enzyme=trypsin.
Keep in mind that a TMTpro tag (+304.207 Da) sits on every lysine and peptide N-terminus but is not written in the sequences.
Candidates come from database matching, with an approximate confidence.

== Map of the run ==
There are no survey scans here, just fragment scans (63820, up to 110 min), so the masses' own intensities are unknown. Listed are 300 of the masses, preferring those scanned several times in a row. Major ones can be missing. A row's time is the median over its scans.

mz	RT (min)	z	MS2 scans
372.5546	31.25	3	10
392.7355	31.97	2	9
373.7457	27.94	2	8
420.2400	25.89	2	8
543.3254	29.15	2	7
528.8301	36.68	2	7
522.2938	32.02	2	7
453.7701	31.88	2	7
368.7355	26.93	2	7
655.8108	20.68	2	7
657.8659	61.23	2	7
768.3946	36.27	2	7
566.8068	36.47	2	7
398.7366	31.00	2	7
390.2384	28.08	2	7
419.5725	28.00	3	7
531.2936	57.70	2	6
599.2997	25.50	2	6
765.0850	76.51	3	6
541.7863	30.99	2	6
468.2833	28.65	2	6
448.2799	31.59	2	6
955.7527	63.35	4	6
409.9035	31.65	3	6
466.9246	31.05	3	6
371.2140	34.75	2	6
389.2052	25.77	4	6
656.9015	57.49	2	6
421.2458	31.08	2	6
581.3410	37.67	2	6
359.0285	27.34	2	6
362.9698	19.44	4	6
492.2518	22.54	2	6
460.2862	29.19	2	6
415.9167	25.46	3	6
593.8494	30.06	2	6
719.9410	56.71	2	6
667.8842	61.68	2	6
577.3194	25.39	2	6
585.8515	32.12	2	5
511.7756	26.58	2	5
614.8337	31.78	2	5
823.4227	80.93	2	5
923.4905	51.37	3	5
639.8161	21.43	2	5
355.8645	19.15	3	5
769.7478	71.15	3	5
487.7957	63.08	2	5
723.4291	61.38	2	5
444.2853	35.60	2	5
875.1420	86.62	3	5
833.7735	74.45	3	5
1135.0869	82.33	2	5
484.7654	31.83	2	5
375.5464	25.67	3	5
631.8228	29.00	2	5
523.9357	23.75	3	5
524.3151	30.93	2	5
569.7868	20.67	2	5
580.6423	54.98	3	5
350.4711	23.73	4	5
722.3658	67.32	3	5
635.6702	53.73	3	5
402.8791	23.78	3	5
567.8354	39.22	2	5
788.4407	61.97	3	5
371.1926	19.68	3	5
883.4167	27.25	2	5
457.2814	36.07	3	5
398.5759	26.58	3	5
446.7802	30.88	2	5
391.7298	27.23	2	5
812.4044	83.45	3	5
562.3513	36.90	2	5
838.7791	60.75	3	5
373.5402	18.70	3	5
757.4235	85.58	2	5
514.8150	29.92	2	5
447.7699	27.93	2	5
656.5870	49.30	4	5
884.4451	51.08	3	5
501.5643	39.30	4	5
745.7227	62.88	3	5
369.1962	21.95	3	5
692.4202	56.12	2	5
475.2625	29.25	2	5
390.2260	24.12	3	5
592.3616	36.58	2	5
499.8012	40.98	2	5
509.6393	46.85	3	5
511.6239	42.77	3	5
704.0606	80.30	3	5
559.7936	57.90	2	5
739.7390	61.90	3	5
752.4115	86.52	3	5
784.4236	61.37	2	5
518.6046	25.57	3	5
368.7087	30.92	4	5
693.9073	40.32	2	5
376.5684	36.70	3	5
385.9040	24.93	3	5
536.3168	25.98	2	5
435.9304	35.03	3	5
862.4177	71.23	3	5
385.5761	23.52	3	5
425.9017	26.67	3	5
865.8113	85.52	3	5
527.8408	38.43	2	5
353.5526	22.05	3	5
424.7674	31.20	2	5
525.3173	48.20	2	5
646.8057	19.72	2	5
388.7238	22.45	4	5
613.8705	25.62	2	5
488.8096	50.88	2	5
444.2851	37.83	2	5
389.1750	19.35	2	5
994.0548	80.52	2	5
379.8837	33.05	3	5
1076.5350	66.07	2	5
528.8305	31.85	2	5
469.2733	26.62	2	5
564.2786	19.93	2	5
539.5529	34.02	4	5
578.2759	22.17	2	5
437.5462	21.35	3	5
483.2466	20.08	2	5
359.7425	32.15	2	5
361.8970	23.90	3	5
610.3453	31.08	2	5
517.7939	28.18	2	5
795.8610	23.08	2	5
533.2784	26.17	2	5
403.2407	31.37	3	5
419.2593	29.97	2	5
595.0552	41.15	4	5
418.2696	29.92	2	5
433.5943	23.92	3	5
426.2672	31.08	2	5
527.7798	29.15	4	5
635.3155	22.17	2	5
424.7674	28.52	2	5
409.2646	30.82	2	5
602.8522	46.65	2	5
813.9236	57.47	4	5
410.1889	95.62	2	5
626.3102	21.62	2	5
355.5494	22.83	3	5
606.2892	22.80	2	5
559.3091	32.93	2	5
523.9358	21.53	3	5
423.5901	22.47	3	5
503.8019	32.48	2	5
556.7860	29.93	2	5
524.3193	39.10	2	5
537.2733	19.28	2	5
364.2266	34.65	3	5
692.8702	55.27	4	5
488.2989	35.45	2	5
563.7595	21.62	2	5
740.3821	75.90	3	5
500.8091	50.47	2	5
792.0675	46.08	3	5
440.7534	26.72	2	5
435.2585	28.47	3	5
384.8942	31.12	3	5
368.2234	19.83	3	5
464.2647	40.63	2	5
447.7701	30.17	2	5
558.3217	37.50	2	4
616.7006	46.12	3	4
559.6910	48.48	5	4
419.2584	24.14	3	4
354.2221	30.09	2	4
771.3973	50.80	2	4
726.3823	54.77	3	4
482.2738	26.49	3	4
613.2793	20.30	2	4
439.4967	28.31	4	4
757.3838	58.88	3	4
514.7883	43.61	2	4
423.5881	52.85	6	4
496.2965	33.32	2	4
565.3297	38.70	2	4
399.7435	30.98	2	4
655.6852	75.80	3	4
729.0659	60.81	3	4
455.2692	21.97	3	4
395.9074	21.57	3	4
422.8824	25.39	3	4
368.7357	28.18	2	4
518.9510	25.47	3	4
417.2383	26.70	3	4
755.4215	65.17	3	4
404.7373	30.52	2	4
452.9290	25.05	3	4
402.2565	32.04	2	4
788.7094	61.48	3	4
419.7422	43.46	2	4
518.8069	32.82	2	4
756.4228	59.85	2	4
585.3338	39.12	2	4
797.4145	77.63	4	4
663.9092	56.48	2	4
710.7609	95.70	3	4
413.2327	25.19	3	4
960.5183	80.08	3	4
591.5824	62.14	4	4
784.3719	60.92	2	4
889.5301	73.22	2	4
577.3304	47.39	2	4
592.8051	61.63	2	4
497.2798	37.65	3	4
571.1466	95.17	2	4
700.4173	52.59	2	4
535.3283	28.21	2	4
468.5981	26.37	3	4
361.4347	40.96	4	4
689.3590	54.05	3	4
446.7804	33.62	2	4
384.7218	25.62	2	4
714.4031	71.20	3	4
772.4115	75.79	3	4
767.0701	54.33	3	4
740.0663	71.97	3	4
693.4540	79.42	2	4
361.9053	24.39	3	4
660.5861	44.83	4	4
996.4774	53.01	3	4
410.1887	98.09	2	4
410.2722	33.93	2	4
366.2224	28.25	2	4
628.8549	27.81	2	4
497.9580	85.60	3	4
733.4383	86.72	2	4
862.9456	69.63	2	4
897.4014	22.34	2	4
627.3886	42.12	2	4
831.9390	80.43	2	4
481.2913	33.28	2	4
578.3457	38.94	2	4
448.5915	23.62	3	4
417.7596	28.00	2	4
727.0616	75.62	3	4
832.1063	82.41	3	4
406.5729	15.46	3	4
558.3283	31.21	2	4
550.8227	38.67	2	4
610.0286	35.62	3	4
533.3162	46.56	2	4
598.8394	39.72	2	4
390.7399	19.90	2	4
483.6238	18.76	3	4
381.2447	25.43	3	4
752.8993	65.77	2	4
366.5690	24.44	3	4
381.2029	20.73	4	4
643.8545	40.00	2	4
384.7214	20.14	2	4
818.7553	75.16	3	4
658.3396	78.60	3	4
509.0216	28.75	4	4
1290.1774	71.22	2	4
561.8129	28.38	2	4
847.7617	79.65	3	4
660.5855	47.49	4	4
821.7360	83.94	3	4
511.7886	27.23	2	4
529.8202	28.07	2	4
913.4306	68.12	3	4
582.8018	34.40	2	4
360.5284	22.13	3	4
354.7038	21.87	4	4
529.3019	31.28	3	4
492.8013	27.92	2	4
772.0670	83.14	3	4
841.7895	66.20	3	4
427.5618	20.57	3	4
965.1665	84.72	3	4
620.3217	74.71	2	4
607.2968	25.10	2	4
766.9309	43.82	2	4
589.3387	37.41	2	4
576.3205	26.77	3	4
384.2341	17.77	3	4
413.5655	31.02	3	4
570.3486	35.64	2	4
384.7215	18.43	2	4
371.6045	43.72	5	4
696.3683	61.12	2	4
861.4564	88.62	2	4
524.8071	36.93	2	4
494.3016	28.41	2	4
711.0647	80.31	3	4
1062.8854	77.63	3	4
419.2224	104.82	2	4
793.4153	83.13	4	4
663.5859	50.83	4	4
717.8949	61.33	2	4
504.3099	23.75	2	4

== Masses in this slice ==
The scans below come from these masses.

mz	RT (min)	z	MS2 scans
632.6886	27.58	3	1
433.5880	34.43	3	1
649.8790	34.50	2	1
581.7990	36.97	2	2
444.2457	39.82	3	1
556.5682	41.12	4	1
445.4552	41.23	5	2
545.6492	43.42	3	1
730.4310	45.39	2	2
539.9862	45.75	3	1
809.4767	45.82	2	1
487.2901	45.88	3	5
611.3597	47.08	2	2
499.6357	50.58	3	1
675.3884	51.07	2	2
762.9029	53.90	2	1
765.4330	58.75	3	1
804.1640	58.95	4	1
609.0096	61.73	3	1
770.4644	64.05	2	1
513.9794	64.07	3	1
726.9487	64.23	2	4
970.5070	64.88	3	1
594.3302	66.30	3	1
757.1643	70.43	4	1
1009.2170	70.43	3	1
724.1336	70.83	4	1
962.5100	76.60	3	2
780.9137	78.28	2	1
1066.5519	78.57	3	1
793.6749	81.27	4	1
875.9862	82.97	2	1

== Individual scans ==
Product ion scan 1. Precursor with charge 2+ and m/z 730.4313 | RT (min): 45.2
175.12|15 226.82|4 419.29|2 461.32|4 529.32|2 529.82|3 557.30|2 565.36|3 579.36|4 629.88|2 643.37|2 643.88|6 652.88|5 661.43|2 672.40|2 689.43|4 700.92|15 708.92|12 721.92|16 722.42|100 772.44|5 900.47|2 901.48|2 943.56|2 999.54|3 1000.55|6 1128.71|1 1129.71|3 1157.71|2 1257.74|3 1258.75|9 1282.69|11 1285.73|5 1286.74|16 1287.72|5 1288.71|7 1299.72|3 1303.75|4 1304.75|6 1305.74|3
Peak identities: y1 +R at 175.12, y5 at 557.30, y8 +EIT at 900.47, y9 +V at 999.54, b1 +R at 461.32, b3 +VE at 689.43, b7^2+ at 529.32, b9 +VE at 1285.73, b9^2+ at 643.37, b3-17 at 672.40, b6-17 at 943.56, a3 at 661.43, a9 at 1257.74, parent-17^2+ at 721.92
Proposed peptide: RVEITGPVER (confidence 99%)

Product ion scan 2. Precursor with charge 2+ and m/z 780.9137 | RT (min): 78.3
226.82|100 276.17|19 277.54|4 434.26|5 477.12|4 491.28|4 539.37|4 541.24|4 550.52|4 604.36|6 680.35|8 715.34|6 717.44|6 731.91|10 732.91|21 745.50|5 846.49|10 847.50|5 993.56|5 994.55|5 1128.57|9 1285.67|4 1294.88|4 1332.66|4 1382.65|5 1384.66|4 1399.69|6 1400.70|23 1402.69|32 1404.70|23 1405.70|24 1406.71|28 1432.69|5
Peak identities: y2 +TR at 276.17, y5 +FYE at 715.34, b1 +E at 434.26, b2 +G at 491.28, b3 +L at 604.36, b4 +L at 717.44, b5 +E at 846.49, b6 +F at 993.56, b8 +YE at 1285.67
Proposed peptide: EGLLEFYETR (confidence 99%)

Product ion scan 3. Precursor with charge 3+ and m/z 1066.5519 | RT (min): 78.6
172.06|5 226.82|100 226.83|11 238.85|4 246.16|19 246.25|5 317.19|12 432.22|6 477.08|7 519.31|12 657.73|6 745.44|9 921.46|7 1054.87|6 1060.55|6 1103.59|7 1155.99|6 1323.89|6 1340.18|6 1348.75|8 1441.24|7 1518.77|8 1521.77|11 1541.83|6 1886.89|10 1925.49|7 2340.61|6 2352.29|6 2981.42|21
Peak identities: y2 +AR at 246.16, y3 +A at 317.19, y4 +D at 432.22, y10 at 1348.75, y22^2+ at 1340.18, b2 +VD at 519.31, b21^2+ at 1441.24, parent-18^3+ at 1060.55
Proposed peptide: VDQLSNDVNAMRSDVQAAKDDAAR (confidence 60%)

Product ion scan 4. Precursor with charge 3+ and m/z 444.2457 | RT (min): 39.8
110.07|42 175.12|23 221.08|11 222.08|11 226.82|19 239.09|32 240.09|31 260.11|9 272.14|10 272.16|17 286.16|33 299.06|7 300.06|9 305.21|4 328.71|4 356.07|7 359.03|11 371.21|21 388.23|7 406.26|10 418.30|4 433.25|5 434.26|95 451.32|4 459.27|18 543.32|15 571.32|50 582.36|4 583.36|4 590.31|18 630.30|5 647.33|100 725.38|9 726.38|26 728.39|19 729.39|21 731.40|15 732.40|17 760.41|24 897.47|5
Peak identities: y1 +R at 175.12, y3 +VN at 388.23, y4 +A at 459.27, y5 +M at 590.31, y6 +G at 647.33, y7 +L at 760.41, y8 +H at 897.47, b1 +E at 434.26, b2 +H at 571.32, b2^2+ at 286.16, b4^2+ +LG at 371.21, y2-17 at 272.14, y6-17 at 630.30, a1 at 406.26, a2 at 543.32, int(GMA) at 260.11, imm H at 110.07, tag ion at 305.21
Proposed peptide: EHLGMAVNR (confidence 99%)

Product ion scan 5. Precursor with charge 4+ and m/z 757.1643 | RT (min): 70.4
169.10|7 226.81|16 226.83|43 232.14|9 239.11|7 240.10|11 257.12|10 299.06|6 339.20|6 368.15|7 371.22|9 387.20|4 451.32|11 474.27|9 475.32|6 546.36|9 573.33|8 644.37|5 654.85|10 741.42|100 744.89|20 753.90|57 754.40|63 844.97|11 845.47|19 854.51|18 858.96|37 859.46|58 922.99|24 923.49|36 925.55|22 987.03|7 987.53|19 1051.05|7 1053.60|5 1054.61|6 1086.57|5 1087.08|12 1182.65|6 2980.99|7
Peak identities: y2 +GR at 232.14, y4 +LE at 474.27, y5 +V at 573.33, y6 +A at 644.37, y7 +P at 741.42, y7^2+ at 371.22, y8 +I at 854.51, y9 +A at 925.55, y10 +Q at 1053.60, b2 +AV at 475.32, b3 +A at 546.36, b9^2+ at 654.85, b11^2+ +PT at 753.90, b13^2+ +PI at 858.96, b14^2+ +Q at 922.99, b15^2+ +Q at 987.03, b16^2+ +Q at 1051.05, b17^2+ +A at 1086.57, b11-18^2+ at 744.89, int(PA) at 169.10, int(QQ) at 257.12, int(PIQ) at 339.20, b11^2+ M+1 at 754.40, b13^2+ M+1 at 859.46, b14^2+ M+1 at 923.49, y10 M+1 at 1054.61, b17^2+ M+1 at 1087.08
Proposed peptide: AVAEQGYREPTPIQQQAIPAVLEGR (confidence 99%)

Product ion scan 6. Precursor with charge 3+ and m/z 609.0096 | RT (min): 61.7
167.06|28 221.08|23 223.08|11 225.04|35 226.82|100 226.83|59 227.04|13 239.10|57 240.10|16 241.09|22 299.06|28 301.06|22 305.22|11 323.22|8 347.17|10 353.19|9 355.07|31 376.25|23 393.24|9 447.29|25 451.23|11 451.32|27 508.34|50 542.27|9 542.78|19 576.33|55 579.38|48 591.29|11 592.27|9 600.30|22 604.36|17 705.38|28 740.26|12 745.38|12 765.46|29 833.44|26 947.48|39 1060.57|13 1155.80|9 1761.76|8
Peak identities: y1 +K at 451.32, y2 +G at 508.34, y3 +A at 579.38, y4 +W at 765.46, b1 +A at 376.25, b2 +A at 447.29, b3 +E at 576.33, b4 +E at 705.38, b5 +Q at 833.44, b6 +N at 947.48, b7 +I at 1060.57, int(QNIW) at 542.27, tag ion at 305.22
Proposed peptide: AAEEQNIWAGK (confidence 99%)

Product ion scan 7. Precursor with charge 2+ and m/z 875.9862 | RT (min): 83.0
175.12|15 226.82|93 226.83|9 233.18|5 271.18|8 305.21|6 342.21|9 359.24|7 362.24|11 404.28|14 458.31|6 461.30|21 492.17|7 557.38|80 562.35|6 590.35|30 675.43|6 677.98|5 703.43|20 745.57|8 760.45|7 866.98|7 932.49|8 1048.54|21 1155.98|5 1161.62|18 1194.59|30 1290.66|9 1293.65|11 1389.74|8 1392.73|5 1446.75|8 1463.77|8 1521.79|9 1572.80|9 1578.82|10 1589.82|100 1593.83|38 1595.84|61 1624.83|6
Peak identities: y1 +R at 175.12, y3 +AL at 359.24, y4 +V at 458.31, y5 +V at 557.38, y10 at 1048.54, y11 +I at 1161.62, y12 +E at 1290.66, y13 +V at 1389.74, b1 +G at 362.24, b2 +V at 461.30, b3 +E at 590.35, b4 +I at 703.43, b5 +G at 760.45, b7 +DG at 932.49, b9 +FD at 1194.59, b10 +V at 1293.65, b11 +V at 1392.73, b12 +A at 1463.77, y2-17 at 271.18, y3-17 at 342.21, a3 at 562.35, a4 at 675.43, parent-18^2+ at 866.98, tag ion at 305.21
Proposed peptide: GVEIGDGFDVVALR (confidence 99%)

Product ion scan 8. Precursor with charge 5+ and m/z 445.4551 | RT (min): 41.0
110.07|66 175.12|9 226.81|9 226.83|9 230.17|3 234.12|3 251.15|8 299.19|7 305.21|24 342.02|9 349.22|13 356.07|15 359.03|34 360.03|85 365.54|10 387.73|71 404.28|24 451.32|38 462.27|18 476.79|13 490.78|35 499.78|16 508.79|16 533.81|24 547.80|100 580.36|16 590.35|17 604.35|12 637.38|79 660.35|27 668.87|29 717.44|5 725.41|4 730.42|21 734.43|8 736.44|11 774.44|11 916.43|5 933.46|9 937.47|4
Peak identities: y1 +K at 451.32, y2 +E at 580.36, y3 +G at 637.38, y4 +H at 774.44, y4^2+ at 387.73, y6^2+ +EI at 508.79, b1 +V at 404.28, b3^2+ +HR at 349.22, b5^2+ +PE at 462.27, b6^2+ +G at 490.78, b7^2+ +N at 547.80, b7^3+ at 365.54, b8^2+ +L at 604.35, b9^2+ +E at 668.87, b10^2+ +I at 725.41, y6-18^2+ at 499.78, b9-17^2+ at 660.35, int(IH) at 251.15, imm H at 110.07, tag ion at 305.21
Proposed peptide: VHRPEGNLEIHGEK (confidence 99%)

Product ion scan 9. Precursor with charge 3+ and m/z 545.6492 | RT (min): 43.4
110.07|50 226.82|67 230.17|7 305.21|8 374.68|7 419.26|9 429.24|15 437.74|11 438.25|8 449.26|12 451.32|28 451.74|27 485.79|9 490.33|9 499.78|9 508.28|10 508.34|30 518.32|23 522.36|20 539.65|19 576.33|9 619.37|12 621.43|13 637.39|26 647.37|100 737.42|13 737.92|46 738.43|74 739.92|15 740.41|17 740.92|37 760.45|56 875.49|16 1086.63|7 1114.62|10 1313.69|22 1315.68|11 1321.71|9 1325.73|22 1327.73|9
Peak identities: y1 +K at 451.32, y2 +G at 508.34, y3 +E at 637.39, y4 +T at 738.43, y5 +H at 875.49, y5^2+ at 438.25, b2 +GG at 419.26, b3 +V at 518.32, b4 +Q[Deamidated] at 647.37, b5 +I at 760.45, b6^2+ +H at 449.26, b7^2+ +T at 499.78, y3-18 at 619.37, y5-18^2+ at 429.24, y6-18^2+ at 485.79, a3 at 490.33, parent-18^3+ at 539.65, imm H at 110.07, tag ion at 305.21
Proposed peptide: GGVQ[Deamidated]IHTEGK (confidence 99%)

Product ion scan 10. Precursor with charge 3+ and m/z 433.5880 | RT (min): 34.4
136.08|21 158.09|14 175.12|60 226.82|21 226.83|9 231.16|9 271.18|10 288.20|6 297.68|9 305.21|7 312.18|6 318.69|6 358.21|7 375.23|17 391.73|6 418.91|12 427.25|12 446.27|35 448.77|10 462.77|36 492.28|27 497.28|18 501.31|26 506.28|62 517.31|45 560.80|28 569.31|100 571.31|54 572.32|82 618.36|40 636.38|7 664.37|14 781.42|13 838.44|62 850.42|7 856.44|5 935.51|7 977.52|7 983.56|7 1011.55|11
Peak identities: y1 +R at 175.12, y2 +I at 288.20, y3 +S at 375.23, y4 +A at 446.27, y5 +A at 517.31, y6 +T at 618.36, y7 +Y at 781.42, y8 +G at 838.44, b1^2+ +R at 231.16, b4^2+ +GYT at 391.73, b5^2+ +A at 427.25, b6^2+ +A at 462.77, b7 +S at 1011.55, b7^2+ at 506.28, y1-17 at 158.09, y2-17 at 271.18, y3-17 at 358.21, b2-17 at 501.31, b3-17 at 664.37, b7-18^2+ at 497.28, a7 at 983.56, imm Y at 136.08, tag ion at 305.21
Proposed peptide: RGYTAASIR (confidence 99%)

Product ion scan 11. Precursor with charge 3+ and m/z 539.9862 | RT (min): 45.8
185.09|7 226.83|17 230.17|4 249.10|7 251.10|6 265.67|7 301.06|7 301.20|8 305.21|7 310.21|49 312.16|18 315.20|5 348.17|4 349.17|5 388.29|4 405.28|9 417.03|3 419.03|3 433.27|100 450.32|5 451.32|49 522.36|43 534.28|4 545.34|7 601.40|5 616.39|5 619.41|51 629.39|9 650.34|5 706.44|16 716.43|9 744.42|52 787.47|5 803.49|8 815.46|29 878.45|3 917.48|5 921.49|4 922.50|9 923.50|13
Peak identities: y1 +K at 451.32, y2 +A at 522.36, y3 +P at 619.41, y3^2+ at 310.21, y4 +S at 706.44, y5 +P at 803.49, b1 +Q at 433.27, b3 +PV at 629.39, b4 +D at 744.42, b5 +A at 815.46, a1 at 405.28, a3 at 601.40, a4 at 716.43, a5 at 787.47, int(PS) at 185.09, int(PVD) at 312.16, tag ion at 305.21
Proposed peptide: QPVDAPSPAK (confidence 99%)

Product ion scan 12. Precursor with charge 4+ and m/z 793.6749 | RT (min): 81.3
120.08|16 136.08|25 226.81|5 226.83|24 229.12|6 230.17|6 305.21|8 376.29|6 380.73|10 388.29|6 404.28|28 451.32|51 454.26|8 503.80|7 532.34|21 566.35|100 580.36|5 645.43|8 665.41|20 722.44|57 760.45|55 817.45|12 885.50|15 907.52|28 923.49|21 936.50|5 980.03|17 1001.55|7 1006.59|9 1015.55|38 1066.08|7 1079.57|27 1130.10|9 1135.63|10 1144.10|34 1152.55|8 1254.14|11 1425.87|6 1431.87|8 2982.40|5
Peak identities: y1 +K at 451.32, y2 +D at 566.35, y3 +V at 665.41, y4 +G at 722.44, y5 +Y at 885.50, b1 +V at 404.28, b2 +Q at 532.34, b3 +L at 645.43, b4 +D at 760.45, b5 +F at 907.52, b6 +V at 1006.59, b7 +E at 1135.63, b11^2+ at 817.45, b13^2+ +PD at 923.49, b14^2+ +L at 980.03, b15^2+ +A at 1015.55, b16^2+ +Q at 1079.57, b17^2+ +E at 1144.10, b19^2+ +YG at 1254.14, a1 at 376.29, int(LD) at 229.12, imm F at 120.08, imm Y at 136.08, tag ion at 305.21
Proposed peptide: VQLDFVEVNERPDLAQEYGVDK (confidence 99%)

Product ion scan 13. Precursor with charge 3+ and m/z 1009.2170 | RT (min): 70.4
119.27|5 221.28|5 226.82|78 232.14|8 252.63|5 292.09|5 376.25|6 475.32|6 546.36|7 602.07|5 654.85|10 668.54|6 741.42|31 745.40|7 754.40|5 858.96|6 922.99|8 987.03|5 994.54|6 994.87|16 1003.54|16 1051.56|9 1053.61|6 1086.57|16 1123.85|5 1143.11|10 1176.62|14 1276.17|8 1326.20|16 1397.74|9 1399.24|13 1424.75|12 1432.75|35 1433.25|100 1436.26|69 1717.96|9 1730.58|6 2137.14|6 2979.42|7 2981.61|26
Same neutral mass as scan 5, in a different charge state and at about the same time. The peaks in common include that scan's b9^2+, b13^2+, b14^2+, b15^2+, b17^2+, y2, y7 and y10.
Peak identities: y2 +GR at 232.14, y7 at 741.42, y10 +QAI at 1053.61, y16 at 1717.96, y23^2+ at 1276.17, b1 +A at 376.25, b2 +V at 475.32, b3 +A at 546.36, b9^2+ at 654.85, b13^2+ at 858.96, b14^2+ +Q at 922.99, b15^2+ +Q at 987.03, b17^2+ +QA at 1086.57, b18^2+ +I at 1143.11, b23^2+ at 1397.74, parent-17^3+ at 1003.54
Proposed peptide: AVAEQGYREPTPIQQQAIPAVLEGR (confidence 90%)

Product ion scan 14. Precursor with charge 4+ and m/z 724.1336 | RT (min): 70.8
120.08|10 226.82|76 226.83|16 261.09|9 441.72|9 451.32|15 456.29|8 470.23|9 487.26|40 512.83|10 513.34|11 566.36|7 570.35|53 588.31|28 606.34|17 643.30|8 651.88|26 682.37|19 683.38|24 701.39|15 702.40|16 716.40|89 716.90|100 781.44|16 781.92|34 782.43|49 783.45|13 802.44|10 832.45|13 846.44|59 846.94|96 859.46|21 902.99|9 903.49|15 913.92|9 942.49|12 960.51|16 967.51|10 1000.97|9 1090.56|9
Peak identities: y4 at 487.26, y5 +T at 588.31, y6 +L at 701.39, y7 +T at 802.44, y8 +G at 859.46, y9 +T at 960.51, b3^2+ +SSK at 456.29, b4^2+ +L at 512.83, b5^2+ +D at 570.35, b6^2+ +Y at 651.88, b7^2+ +E at 716.40, b8^2+ +M at 781.92, b9^2+ +E at 846.44, b10^2+ +L at 902.99, b11^2+ +E at 967.51, y4-17 at 470.23, y6-18 at 683.38, y9-18 at 942.49, int(EM) at 261.09, b4^2+ M+1 at 513.34, b7^2+ M+1 at 716.90, b8^2+ M+1 at 782.43, b9^2+ M+1 at 846.94, b10^2+ M+1 at 903.49
Proposed peptide: SSKLDYEMELETGTLTPSQR (confidence 99%)

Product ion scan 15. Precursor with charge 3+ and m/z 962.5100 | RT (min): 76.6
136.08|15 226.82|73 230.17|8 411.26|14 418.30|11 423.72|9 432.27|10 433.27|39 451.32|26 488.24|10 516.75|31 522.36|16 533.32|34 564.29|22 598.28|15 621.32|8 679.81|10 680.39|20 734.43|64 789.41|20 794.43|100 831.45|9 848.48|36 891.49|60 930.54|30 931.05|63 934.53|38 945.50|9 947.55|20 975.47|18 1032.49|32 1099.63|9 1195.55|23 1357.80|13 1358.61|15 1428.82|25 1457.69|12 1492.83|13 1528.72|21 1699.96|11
Peak identities: y1 +K at 451.32, y2 +A at 522.36, y4 +PD at 734.43, y5 +N at 848.48, y6 +V at 947.55, y10 at 1357.80, b3 +GSN[Deamidated] at 564.29, b4 +G at 621.32, b6 +PA at 789.41, b8 +GE at 975.47, b9 +G at 1032.49, b10 +Y at 1195.55, b11 +Y at 1358.61, b12 +V at 1457.69, b13 +A at 1528.72, y5-17 at 831.45, int(PTLV) at 411.26, imm Y at 136.08
Proposed peptide: GSN[Deamidated]GPAGEGYYVAPTLVVNPDAK (confidence 95%)

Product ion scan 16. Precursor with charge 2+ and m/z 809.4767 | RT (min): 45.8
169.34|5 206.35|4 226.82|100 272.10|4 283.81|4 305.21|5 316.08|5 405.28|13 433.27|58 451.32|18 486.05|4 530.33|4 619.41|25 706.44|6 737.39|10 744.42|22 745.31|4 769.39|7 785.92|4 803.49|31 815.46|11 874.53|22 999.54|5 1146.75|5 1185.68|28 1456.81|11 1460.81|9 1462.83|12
Same neutral mass as scan 11, in a different charge state and at about the same time. Shared peaks include scan 11's b1, b4, b5, y1, y3, y4 and y5.
Peak identities: y1 +K at 451.32, y3 +PA at 619.41, y4 +S at 706.44, y5 +P at 803.49, y6 +A at 874.53, y9 +PVD at 1185.68, b1 +Q at 433.27, b2 +P at 530.33, b4 +VD at 744.42, b5 +A at 815.46, b7 +PS at 999.54, a1 at 405.28, tag ion at 305.21
Proposed peptide: QPVDAPSPAK (confidence 99%)

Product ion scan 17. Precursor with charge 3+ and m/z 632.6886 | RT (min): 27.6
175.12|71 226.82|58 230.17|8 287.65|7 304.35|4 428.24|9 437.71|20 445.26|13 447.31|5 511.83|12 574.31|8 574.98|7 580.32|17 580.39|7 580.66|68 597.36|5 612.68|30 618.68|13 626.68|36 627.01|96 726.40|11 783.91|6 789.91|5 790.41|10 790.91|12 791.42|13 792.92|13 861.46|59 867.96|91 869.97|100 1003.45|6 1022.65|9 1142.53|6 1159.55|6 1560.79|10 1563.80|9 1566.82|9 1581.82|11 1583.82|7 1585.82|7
Peak identities: y1 +R at 175.12, y3 +NR at 445.26, y4 +E at 574.31, y4^2+ at 287.65, y7^2+ +GNE at 437.71, y8 +E at 1003.45, y10 +GV at 1159.55, b3^2+ +KGV at 447.31, b4 +E at 1022.65, b4^2+ at 511.83, b6^2+ +GN at 597.36, b8^2+ +EE at 726.40, b10^2+ +NR at 861.46, y3-17 at 428.24, y10-17 at 1142.53, parent-18^3+ at 626.68, parent-17^3+ at 627.01
Proposed peptide: KGVEGNEENRR (confidence 99%)

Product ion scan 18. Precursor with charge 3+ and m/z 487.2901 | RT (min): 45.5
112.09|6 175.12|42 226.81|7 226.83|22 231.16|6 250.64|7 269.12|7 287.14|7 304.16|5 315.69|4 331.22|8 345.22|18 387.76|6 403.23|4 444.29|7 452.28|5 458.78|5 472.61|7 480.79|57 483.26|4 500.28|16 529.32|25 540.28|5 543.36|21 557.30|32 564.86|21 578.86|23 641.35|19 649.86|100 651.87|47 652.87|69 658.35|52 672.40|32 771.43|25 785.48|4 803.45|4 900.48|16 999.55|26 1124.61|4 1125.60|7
Same neutral mass as scan 1, at another charge and at about the same time. Shared peaks include scan 1's b7^2+, y1, y5, y8 and y9.
Peak identities: y1 +R at 175.12, y2 +E at 304.16, y3 +V at 403.23, y4 +P at 500.28, y4^2+ at 250.64, y5 +G at 557.30, y6 +T at 658.35, y7 +I at 771.43, y8 +E at 900.48, y9 +V at 999.55, b1^2+ +R at 231.16, b3^2+ +VE at 345.22, b5^2+ +IT at 452.28, b6^2+ +G at 480.79, b7^2+ +P at 529.32, b8^2+ +V at 578.86, y2-17 at 287.14, y4-17 at 483.26, y5-17 at 540.28, b2-17 at 543.36, b3-17 at 672.40, b4-17 at 785.48, imm R-17 at 112.09
Proposed peptide: RVEITGPVER (confidence 99%)

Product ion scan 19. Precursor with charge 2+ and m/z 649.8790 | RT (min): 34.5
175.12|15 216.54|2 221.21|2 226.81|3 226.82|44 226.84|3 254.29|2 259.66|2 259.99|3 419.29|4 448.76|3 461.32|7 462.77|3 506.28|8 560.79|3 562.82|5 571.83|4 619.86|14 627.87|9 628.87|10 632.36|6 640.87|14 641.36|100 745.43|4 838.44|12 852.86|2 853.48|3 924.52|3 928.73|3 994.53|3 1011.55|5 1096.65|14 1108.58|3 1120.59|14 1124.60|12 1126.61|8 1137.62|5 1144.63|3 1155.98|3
Same neutral mass as scan 10, at another charge and at about the same time. The peaks in common include that scan's b6^2+, b7, b7^2+, y1 and y8.
Peak identities: y1 +R at 175.12, y8 at 838.44, b1 +R at 461.32, b5 at 853.48, b6 +A at 924.52, b6^2+ at 462.77, b7 +S at 1011.55, b7^2+ at 506.28, b8^2+ +I at 562.82, b7-17 at 994.53, parent-18^2+ at 640.87, parent-17^2+ at 641.36
Proposed peptide: RGYTAASIR (confidence 95%)

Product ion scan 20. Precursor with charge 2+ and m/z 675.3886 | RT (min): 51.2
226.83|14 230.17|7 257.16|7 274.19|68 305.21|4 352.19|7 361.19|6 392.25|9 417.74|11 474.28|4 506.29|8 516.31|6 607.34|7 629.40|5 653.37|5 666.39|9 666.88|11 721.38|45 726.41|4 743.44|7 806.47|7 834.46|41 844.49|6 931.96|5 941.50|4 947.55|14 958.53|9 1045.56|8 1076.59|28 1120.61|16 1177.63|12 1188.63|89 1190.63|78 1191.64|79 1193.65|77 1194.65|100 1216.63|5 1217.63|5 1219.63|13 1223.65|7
Peak identities: y2 +VR at 274.19, y4 +IE at 516.31, y5 +I at 629.40, y6 +N at 743.44, y7 +T at 844.49, y8 +N at 958.53, b1 +S at 392.25, b2 +N at 506.29, b3 +T at 607.34, b4 +N at 721.38, b5 +I at 834.46, b6 +I at 947.55, b7 +E at 1076.59, y2-17 at 257.16, y6-17 at 726.41, y8-17 at 941.50, a5 at 806.47, parent-18^2+ at 666.39, parent-17^2+ at 666.88, tag ion at 305.21
Proposed peptide: SNTNIIEVR (confidence 99%)

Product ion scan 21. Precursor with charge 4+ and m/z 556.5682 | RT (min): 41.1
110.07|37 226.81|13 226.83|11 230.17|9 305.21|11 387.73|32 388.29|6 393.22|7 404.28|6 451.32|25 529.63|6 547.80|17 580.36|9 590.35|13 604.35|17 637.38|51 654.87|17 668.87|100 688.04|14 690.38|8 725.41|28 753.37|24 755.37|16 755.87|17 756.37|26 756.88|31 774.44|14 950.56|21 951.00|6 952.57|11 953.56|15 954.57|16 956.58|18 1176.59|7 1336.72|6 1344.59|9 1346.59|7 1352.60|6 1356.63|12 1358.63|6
The same neutral mass as scan 8, in a different charge state and at about the same time. The peaks in common include that scan's b8^2+, b9^2+, b10^2+, y1, y2, y3, y4 and y4^2+.
Peak identities: y1 +K at 451.32, y2 +E at 580.36, y3 +G at 637.38, y4 +H at 774.44, y4^2+ at 387.73, b1 +V at 404.28, b7^2+ at 547.80, b8^2+ +L at 604.35, b9 +E at 1336.72, b9^2+ at 668.87, b10^2+ +I at 725.41, b11^3+ +H at 529.63, imm H at 110.07, tag ion at 305.21
Proposed peptide: VHRPEGNLEIHGEK (confidence 99%)

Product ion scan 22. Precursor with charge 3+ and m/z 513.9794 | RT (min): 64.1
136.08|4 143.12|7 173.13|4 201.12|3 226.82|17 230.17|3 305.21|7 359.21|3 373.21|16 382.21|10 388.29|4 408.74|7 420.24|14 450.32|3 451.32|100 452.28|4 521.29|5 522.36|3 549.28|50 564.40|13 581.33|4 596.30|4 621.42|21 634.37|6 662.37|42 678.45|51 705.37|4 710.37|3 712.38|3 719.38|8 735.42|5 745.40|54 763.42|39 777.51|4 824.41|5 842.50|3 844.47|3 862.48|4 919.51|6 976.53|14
Peak identities: y1 +K at 451.32, y2 +I at 564.40, y3 +G at 621.42, y4 +G at 678.45, y5 +V at 777.51, b1 +D at 420.24, b2 +E at 549.28, b3 +L at 662.37, b4 +T at 763.42, b5 +V at 862.48, b6 +G at 919.51, b7 +G at 976.53, b4-18 at 745.40, b5-18 at 844.47, a2 at 521.29, a3 at 634.37, a4 at 735.42, int(TV-28) at 173.13, int(TV) at 201.12, tag ion at 305.21
Proposed peptide: DELTVGGIK (confidence 99%)

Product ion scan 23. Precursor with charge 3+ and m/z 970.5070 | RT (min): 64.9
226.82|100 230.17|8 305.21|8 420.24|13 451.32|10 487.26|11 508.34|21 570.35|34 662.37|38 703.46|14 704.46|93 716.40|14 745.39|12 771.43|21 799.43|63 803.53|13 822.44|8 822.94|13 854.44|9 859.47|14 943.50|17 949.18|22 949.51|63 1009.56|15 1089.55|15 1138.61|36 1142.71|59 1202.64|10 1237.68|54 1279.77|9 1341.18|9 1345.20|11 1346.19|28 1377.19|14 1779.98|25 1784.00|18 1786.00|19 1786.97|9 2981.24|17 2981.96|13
Relative to scan 14, the neutral mass is about 15.99 Da heavier. Recurring here: that scan's b5^2+, b7^2+, y4 and y8. Shifted by that mass, divided by the ion's charge: scan 14's b9^2+ to 854.44.
Peak identities: y4 at 487.26, y8 at 859.47, y10 +ET at 1089.55, y11 +L at 1202.64, b5^2+ at 570.35, b7^2+ +YE at 716.40, b9^2+ +M[Oxidation]E at 854.44, parent-64^3+ at 949.18, tag ion at 305.21, parent-64^3+ M+1 at 949.51
Proposed peptide: SSKLDYEM[Oxidation]ELETGTLTPSQR (confidence 90%)
Looks chimeric with: DLEHPIEVPVGK [z=2] - y1 at 451.32, y2 at 508.34, b3 at 662.37, y4 at 704.46, b4 at 799.43, y5 at 803.53, b6 at 1009.56, b7 at 1138.61, y8 at 1142.71, b8 at 1237.68, y9 at 1279.77

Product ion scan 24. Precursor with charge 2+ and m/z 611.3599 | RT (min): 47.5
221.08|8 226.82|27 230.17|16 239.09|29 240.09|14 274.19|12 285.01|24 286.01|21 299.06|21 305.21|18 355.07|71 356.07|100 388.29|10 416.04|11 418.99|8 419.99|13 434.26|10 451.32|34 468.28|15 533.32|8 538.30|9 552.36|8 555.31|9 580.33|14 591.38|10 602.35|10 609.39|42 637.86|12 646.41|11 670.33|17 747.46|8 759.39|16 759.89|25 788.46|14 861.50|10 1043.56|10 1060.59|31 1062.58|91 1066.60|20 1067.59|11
Peak identities: y7 at 788.46, b1 +E at 434.26, b2 +V at 533.32, b3 +L at 646.41, b4 +T at 747.46, b5 +N at 861.50, parent-18^2+ at 602.35, tag ion at 305.21
Proposed peptide: EVLTNVSR (confidence 90%)

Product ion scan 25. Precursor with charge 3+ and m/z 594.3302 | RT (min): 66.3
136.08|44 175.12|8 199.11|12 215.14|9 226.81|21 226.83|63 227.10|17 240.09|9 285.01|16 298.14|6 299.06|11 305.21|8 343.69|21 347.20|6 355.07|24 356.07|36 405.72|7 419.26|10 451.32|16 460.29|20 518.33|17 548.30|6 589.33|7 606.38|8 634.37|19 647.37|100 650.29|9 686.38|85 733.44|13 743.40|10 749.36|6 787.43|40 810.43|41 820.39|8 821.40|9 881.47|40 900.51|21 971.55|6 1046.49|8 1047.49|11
Peak identities: y1 +R at 175.12, y3 +AT at 347.20, y4 +I at 460.29, y5 +E at 589.33, y6 +P at 686.38, y6^2+ at 343.69, y7 +T at 787.43, y8 +I at 900.51, y9 +A at 971.55, b2 +GG at 419.26, b3 +V at 518.33, b4 +E at 647.37, b5 +Y at 810.43, b6 +A at 881.47, int(TP) at 199.11, int(IT) at 215.14, int(PE) at 227.10, imm Y at 136.08, tag ion at 305.21
Proposed peptide: GGVEYAITPEIATR (confidence 99%)

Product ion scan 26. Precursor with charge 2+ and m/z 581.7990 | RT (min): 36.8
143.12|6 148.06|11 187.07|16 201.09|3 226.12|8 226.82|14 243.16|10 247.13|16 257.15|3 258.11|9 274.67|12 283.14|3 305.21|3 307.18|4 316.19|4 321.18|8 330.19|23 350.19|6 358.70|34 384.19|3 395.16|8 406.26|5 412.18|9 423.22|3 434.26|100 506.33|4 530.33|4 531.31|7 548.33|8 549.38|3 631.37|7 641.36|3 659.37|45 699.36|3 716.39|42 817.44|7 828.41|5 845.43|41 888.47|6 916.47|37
Peak identities: y1 +E at 148.06, y2 +V at 247.13, b1 +E at 434.26, b2 +P at 531.31, b3 +Q at 659.37, b4 +G at 716.39, b5 +E at 845.43, b6 +A at 916.47, b3-18 at 641.36, b4-17 at 699.36, b5-17 at 828.41, a1 at 406.26, a3 at 631.37, a5 at 817.44, a6 at 888.47, int(GE) at 187.07, int(EA) at 201.09, int(PQ) at 226.12, int(GEA) at 258.11, int(PQG) at 283.14, int(PQGE) at 412.18, tag ion at 305.21
Proposed peptide: EPQGEAVE (confidence 99%)

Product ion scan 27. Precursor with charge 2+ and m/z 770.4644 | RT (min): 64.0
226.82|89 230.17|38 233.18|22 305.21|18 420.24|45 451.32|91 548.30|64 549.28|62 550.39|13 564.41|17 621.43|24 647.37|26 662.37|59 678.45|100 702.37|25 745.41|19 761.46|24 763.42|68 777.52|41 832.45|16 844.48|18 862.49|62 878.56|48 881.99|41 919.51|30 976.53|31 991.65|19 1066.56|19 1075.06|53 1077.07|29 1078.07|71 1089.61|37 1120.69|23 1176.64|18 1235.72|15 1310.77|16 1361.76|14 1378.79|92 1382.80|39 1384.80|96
Same neutral mass as scan 22, at another charge and at about the same time. Recurring here: scan 22's b5, b6, b7, y1, y2, y3, y4 and y5.
Peak identities: y1 +K at 451.32, y2 +I at 564.41, y3 +G at 621.43, y4 +G at 678.45, y5 +V at 777.52, y6 +T at 878.56, y7 +L at 991.65, y8 +E at 1120.69, b1 +D at 420.24, b2 +E at 549.28, b3 +L at 662.37, b4 +T at 763.42, b5 +V at 862.49, b6 +G at 919.51, b7 +G at 976.53, b8 +I at 1089.61, b4-18 at 745.41, b5-18 at 844.48, parent-18^2+ at 761.46, tag ion at 305.21
Proposed peptide: DELTVGGIK (confidence 99%)

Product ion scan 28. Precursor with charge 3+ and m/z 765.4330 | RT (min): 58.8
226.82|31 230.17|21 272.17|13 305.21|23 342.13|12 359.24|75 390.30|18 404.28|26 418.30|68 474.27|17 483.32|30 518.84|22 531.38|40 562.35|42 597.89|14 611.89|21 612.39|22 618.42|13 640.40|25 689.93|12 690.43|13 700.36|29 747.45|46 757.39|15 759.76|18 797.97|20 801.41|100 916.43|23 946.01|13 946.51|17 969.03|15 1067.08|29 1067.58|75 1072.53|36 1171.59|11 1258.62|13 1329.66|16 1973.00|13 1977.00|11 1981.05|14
Peak identities: y3 +LAR at 359.24, y4 +D at 474.27, y6 +PE at 700.36, y7 +T at 801.41, y8 +D at 916.43, y10 +GV at 1072.53, y11 +V at 1171.59, y12 +S at 1258.62, y13 +A at 1329.66, y15^2+ +KE at 946.01, b1 +V at 404.28, b3^2+ +KE at 483.32, b4^2+ +A at 518.84, b5^2+ +S at 562.35, b6^2+ +V at 611.89, b7^2+ +G at 640.40, b8^2+ +V at 689.93, b9^2+ +D at 747.45, b10^2+ +T at 797.97, parent-17^3+ at 759.76, int(PED) at 342.13, tag ion at 305.21, b6^2+ M+1 at 612.39, b8^2+ M+1 at 690.43, y15^2+ M+1 at 946.51
Proposed peptide: VKEASVGVDTPEDLAR (confidence 99%)

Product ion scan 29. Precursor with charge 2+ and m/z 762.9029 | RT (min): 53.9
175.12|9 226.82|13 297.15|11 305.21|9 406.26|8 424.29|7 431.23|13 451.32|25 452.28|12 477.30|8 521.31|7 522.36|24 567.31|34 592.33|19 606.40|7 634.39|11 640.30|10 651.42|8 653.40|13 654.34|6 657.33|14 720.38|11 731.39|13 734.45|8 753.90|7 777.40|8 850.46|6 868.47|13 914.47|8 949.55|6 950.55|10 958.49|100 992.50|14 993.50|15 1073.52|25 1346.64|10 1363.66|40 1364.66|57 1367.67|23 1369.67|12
Peak identities: y1 +R at 175.12, y3 +QQ at 431.23, y5 +PE at 657.33, y8 +SLT at 958.49, y9 +N[Deamidated] at 1073.52, b1 +F at 452.28, b2 +N[Deamidated] at 567.31, b3 +S at 654.34, b5 +LT at 868.47, y5-17 at 640.30, b5-18 at 850.46, a1 at 424.29, parent-18^2+ at 753.90, tag ion at 305.21
Proposed peptide: FN[Deamidated]SLTPEQQR (confidence 99%)

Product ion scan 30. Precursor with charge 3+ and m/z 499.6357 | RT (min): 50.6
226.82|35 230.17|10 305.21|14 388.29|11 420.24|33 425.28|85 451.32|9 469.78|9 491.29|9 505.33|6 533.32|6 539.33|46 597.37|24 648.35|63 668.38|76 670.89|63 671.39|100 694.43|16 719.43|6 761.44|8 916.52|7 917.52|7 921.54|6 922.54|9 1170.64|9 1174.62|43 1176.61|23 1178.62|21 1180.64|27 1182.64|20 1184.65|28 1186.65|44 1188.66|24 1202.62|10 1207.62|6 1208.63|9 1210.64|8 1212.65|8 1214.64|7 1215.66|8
Peak identities: y4^2+ at 425.28, y6^2+ +LD at 539.33, b1 +D at 420.24, b2 +L at 533.32, b3 +D at 648.35, b4 +L at 761.44, b5^2+ +K at 597.37, y3-17 at 719.43, a2 at 505.33, tag ion at 305.21
Proposed peptide: DLDLKER (confidence 95%)

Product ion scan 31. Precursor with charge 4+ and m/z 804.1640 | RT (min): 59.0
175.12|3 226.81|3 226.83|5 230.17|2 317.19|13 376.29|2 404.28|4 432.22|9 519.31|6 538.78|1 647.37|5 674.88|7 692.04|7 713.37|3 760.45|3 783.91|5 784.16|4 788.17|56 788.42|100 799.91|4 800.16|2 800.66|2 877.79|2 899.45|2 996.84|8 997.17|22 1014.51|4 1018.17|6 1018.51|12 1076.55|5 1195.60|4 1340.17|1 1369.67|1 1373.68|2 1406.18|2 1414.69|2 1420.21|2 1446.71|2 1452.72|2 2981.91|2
Peak identities: y1 +R at 175.12, y3 +AA at 317.19, y4 +D at 432.22, y10^2+ at 674.88, y17^3+ at 713.37, b1 +V at 404.28, b2 +D at 519.31, b3 +Q at 647.37, b4 +L at 760.45, b7 +SND at 1076.55, a1 at 376.29, parent-64^4+ at 788.17, parent-17^4+ at 799.91, parent-64^4+ M+1 at 788.42, parent-17^4+ M+1 at 800.16
Proposed peptide: VDQLSNDVNAM[Oxidation]RSDVQAAKDDAAR (confidence 90%)

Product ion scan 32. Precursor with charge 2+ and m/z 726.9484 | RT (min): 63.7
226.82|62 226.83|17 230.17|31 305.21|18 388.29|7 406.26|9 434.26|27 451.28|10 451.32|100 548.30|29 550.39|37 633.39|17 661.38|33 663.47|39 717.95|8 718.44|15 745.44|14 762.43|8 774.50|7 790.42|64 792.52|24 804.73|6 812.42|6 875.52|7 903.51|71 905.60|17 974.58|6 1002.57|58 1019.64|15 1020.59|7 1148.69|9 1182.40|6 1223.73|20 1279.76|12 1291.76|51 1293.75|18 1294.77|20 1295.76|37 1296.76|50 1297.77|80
Peak identities: y1 +K at 451.32, y2 +V at 550.39, y3 +L at 663.47, y4 +E at 792.52, y5 +L at 905.60, y6 +N at 1019.64, b1 +E at 434.26, b2 +N at 548.30, b3 +L at 661.38, b4 +E at 790.42, b5 +L at 903.51, b6 +V at 1002.57, y4-18 at 774.50, a1 at 406.26, a3 at 633.39, a4 at 762.43, a6 at 974.58, parent-18^2+ at 717.95, parent-17^2+ at 718.44, tag ion at 305.21
Proposed peptide: ENLELVK (confidence 99%)

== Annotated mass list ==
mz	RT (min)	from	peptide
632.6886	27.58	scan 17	KGVEGNEENRR
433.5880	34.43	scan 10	RGYTAASIR
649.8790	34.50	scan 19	RGYTAASIR
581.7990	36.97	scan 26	EPQGEAVE
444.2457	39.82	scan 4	EHLGMAVNR
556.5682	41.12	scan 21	VHRPEGNLEIHGEK
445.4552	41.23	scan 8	VHRPEGNLEIHGEK
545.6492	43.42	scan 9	GGVQ[Deamidated]IHTEGK
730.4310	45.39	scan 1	RVEITGPVER
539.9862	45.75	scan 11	QPVDAPSPAK
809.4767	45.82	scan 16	QPVDAPSPAK
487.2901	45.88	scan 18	RVEITGPVER
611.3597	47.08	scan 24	EVLTNVSR
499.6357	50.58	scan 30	DLDLKER
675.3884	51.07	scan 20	SNTNIIEVR
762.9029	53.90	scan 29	FN[Deamidated]SLTPEQQR
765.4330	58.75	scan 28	VKEASVGVDTPEDLAR
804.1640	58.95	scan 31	VDQLSNDVNAM[Oxidation]RSDVQAAKDDAAR
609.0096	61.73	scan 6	AAEEQNIWAGK
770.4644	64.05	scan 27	DELTVGGIK
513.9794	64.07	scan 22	DELTVGGIK
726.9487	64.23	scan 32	ENLELVK
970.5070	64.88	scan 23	SSKLDYEM[Oxidation]ELETGTLTPSQR
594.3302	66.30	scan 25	GGVEYAITPEIATR
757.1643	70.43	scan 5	AVAEQGYREPTPIQQQAIPAVLEGR
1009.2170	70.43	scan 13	AVAEQGYREPTPIQQQAIPAVLEGR
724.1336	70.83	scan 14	SSKLDYEMELETGTLTPSQR
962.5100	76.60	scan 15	GSN[Deamidated]GPAGEGYYVAPTLVVNPDAK
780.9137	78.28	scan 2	EGLLEFYETR
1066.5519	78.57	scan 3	VDQLSNDVNAMRSDVQAAKDDAAR (uncertain)
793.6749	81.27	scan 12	VQLDFVEVNERPDLAQEYGVDK
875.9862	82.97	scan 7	GVEIGDGFDVVALR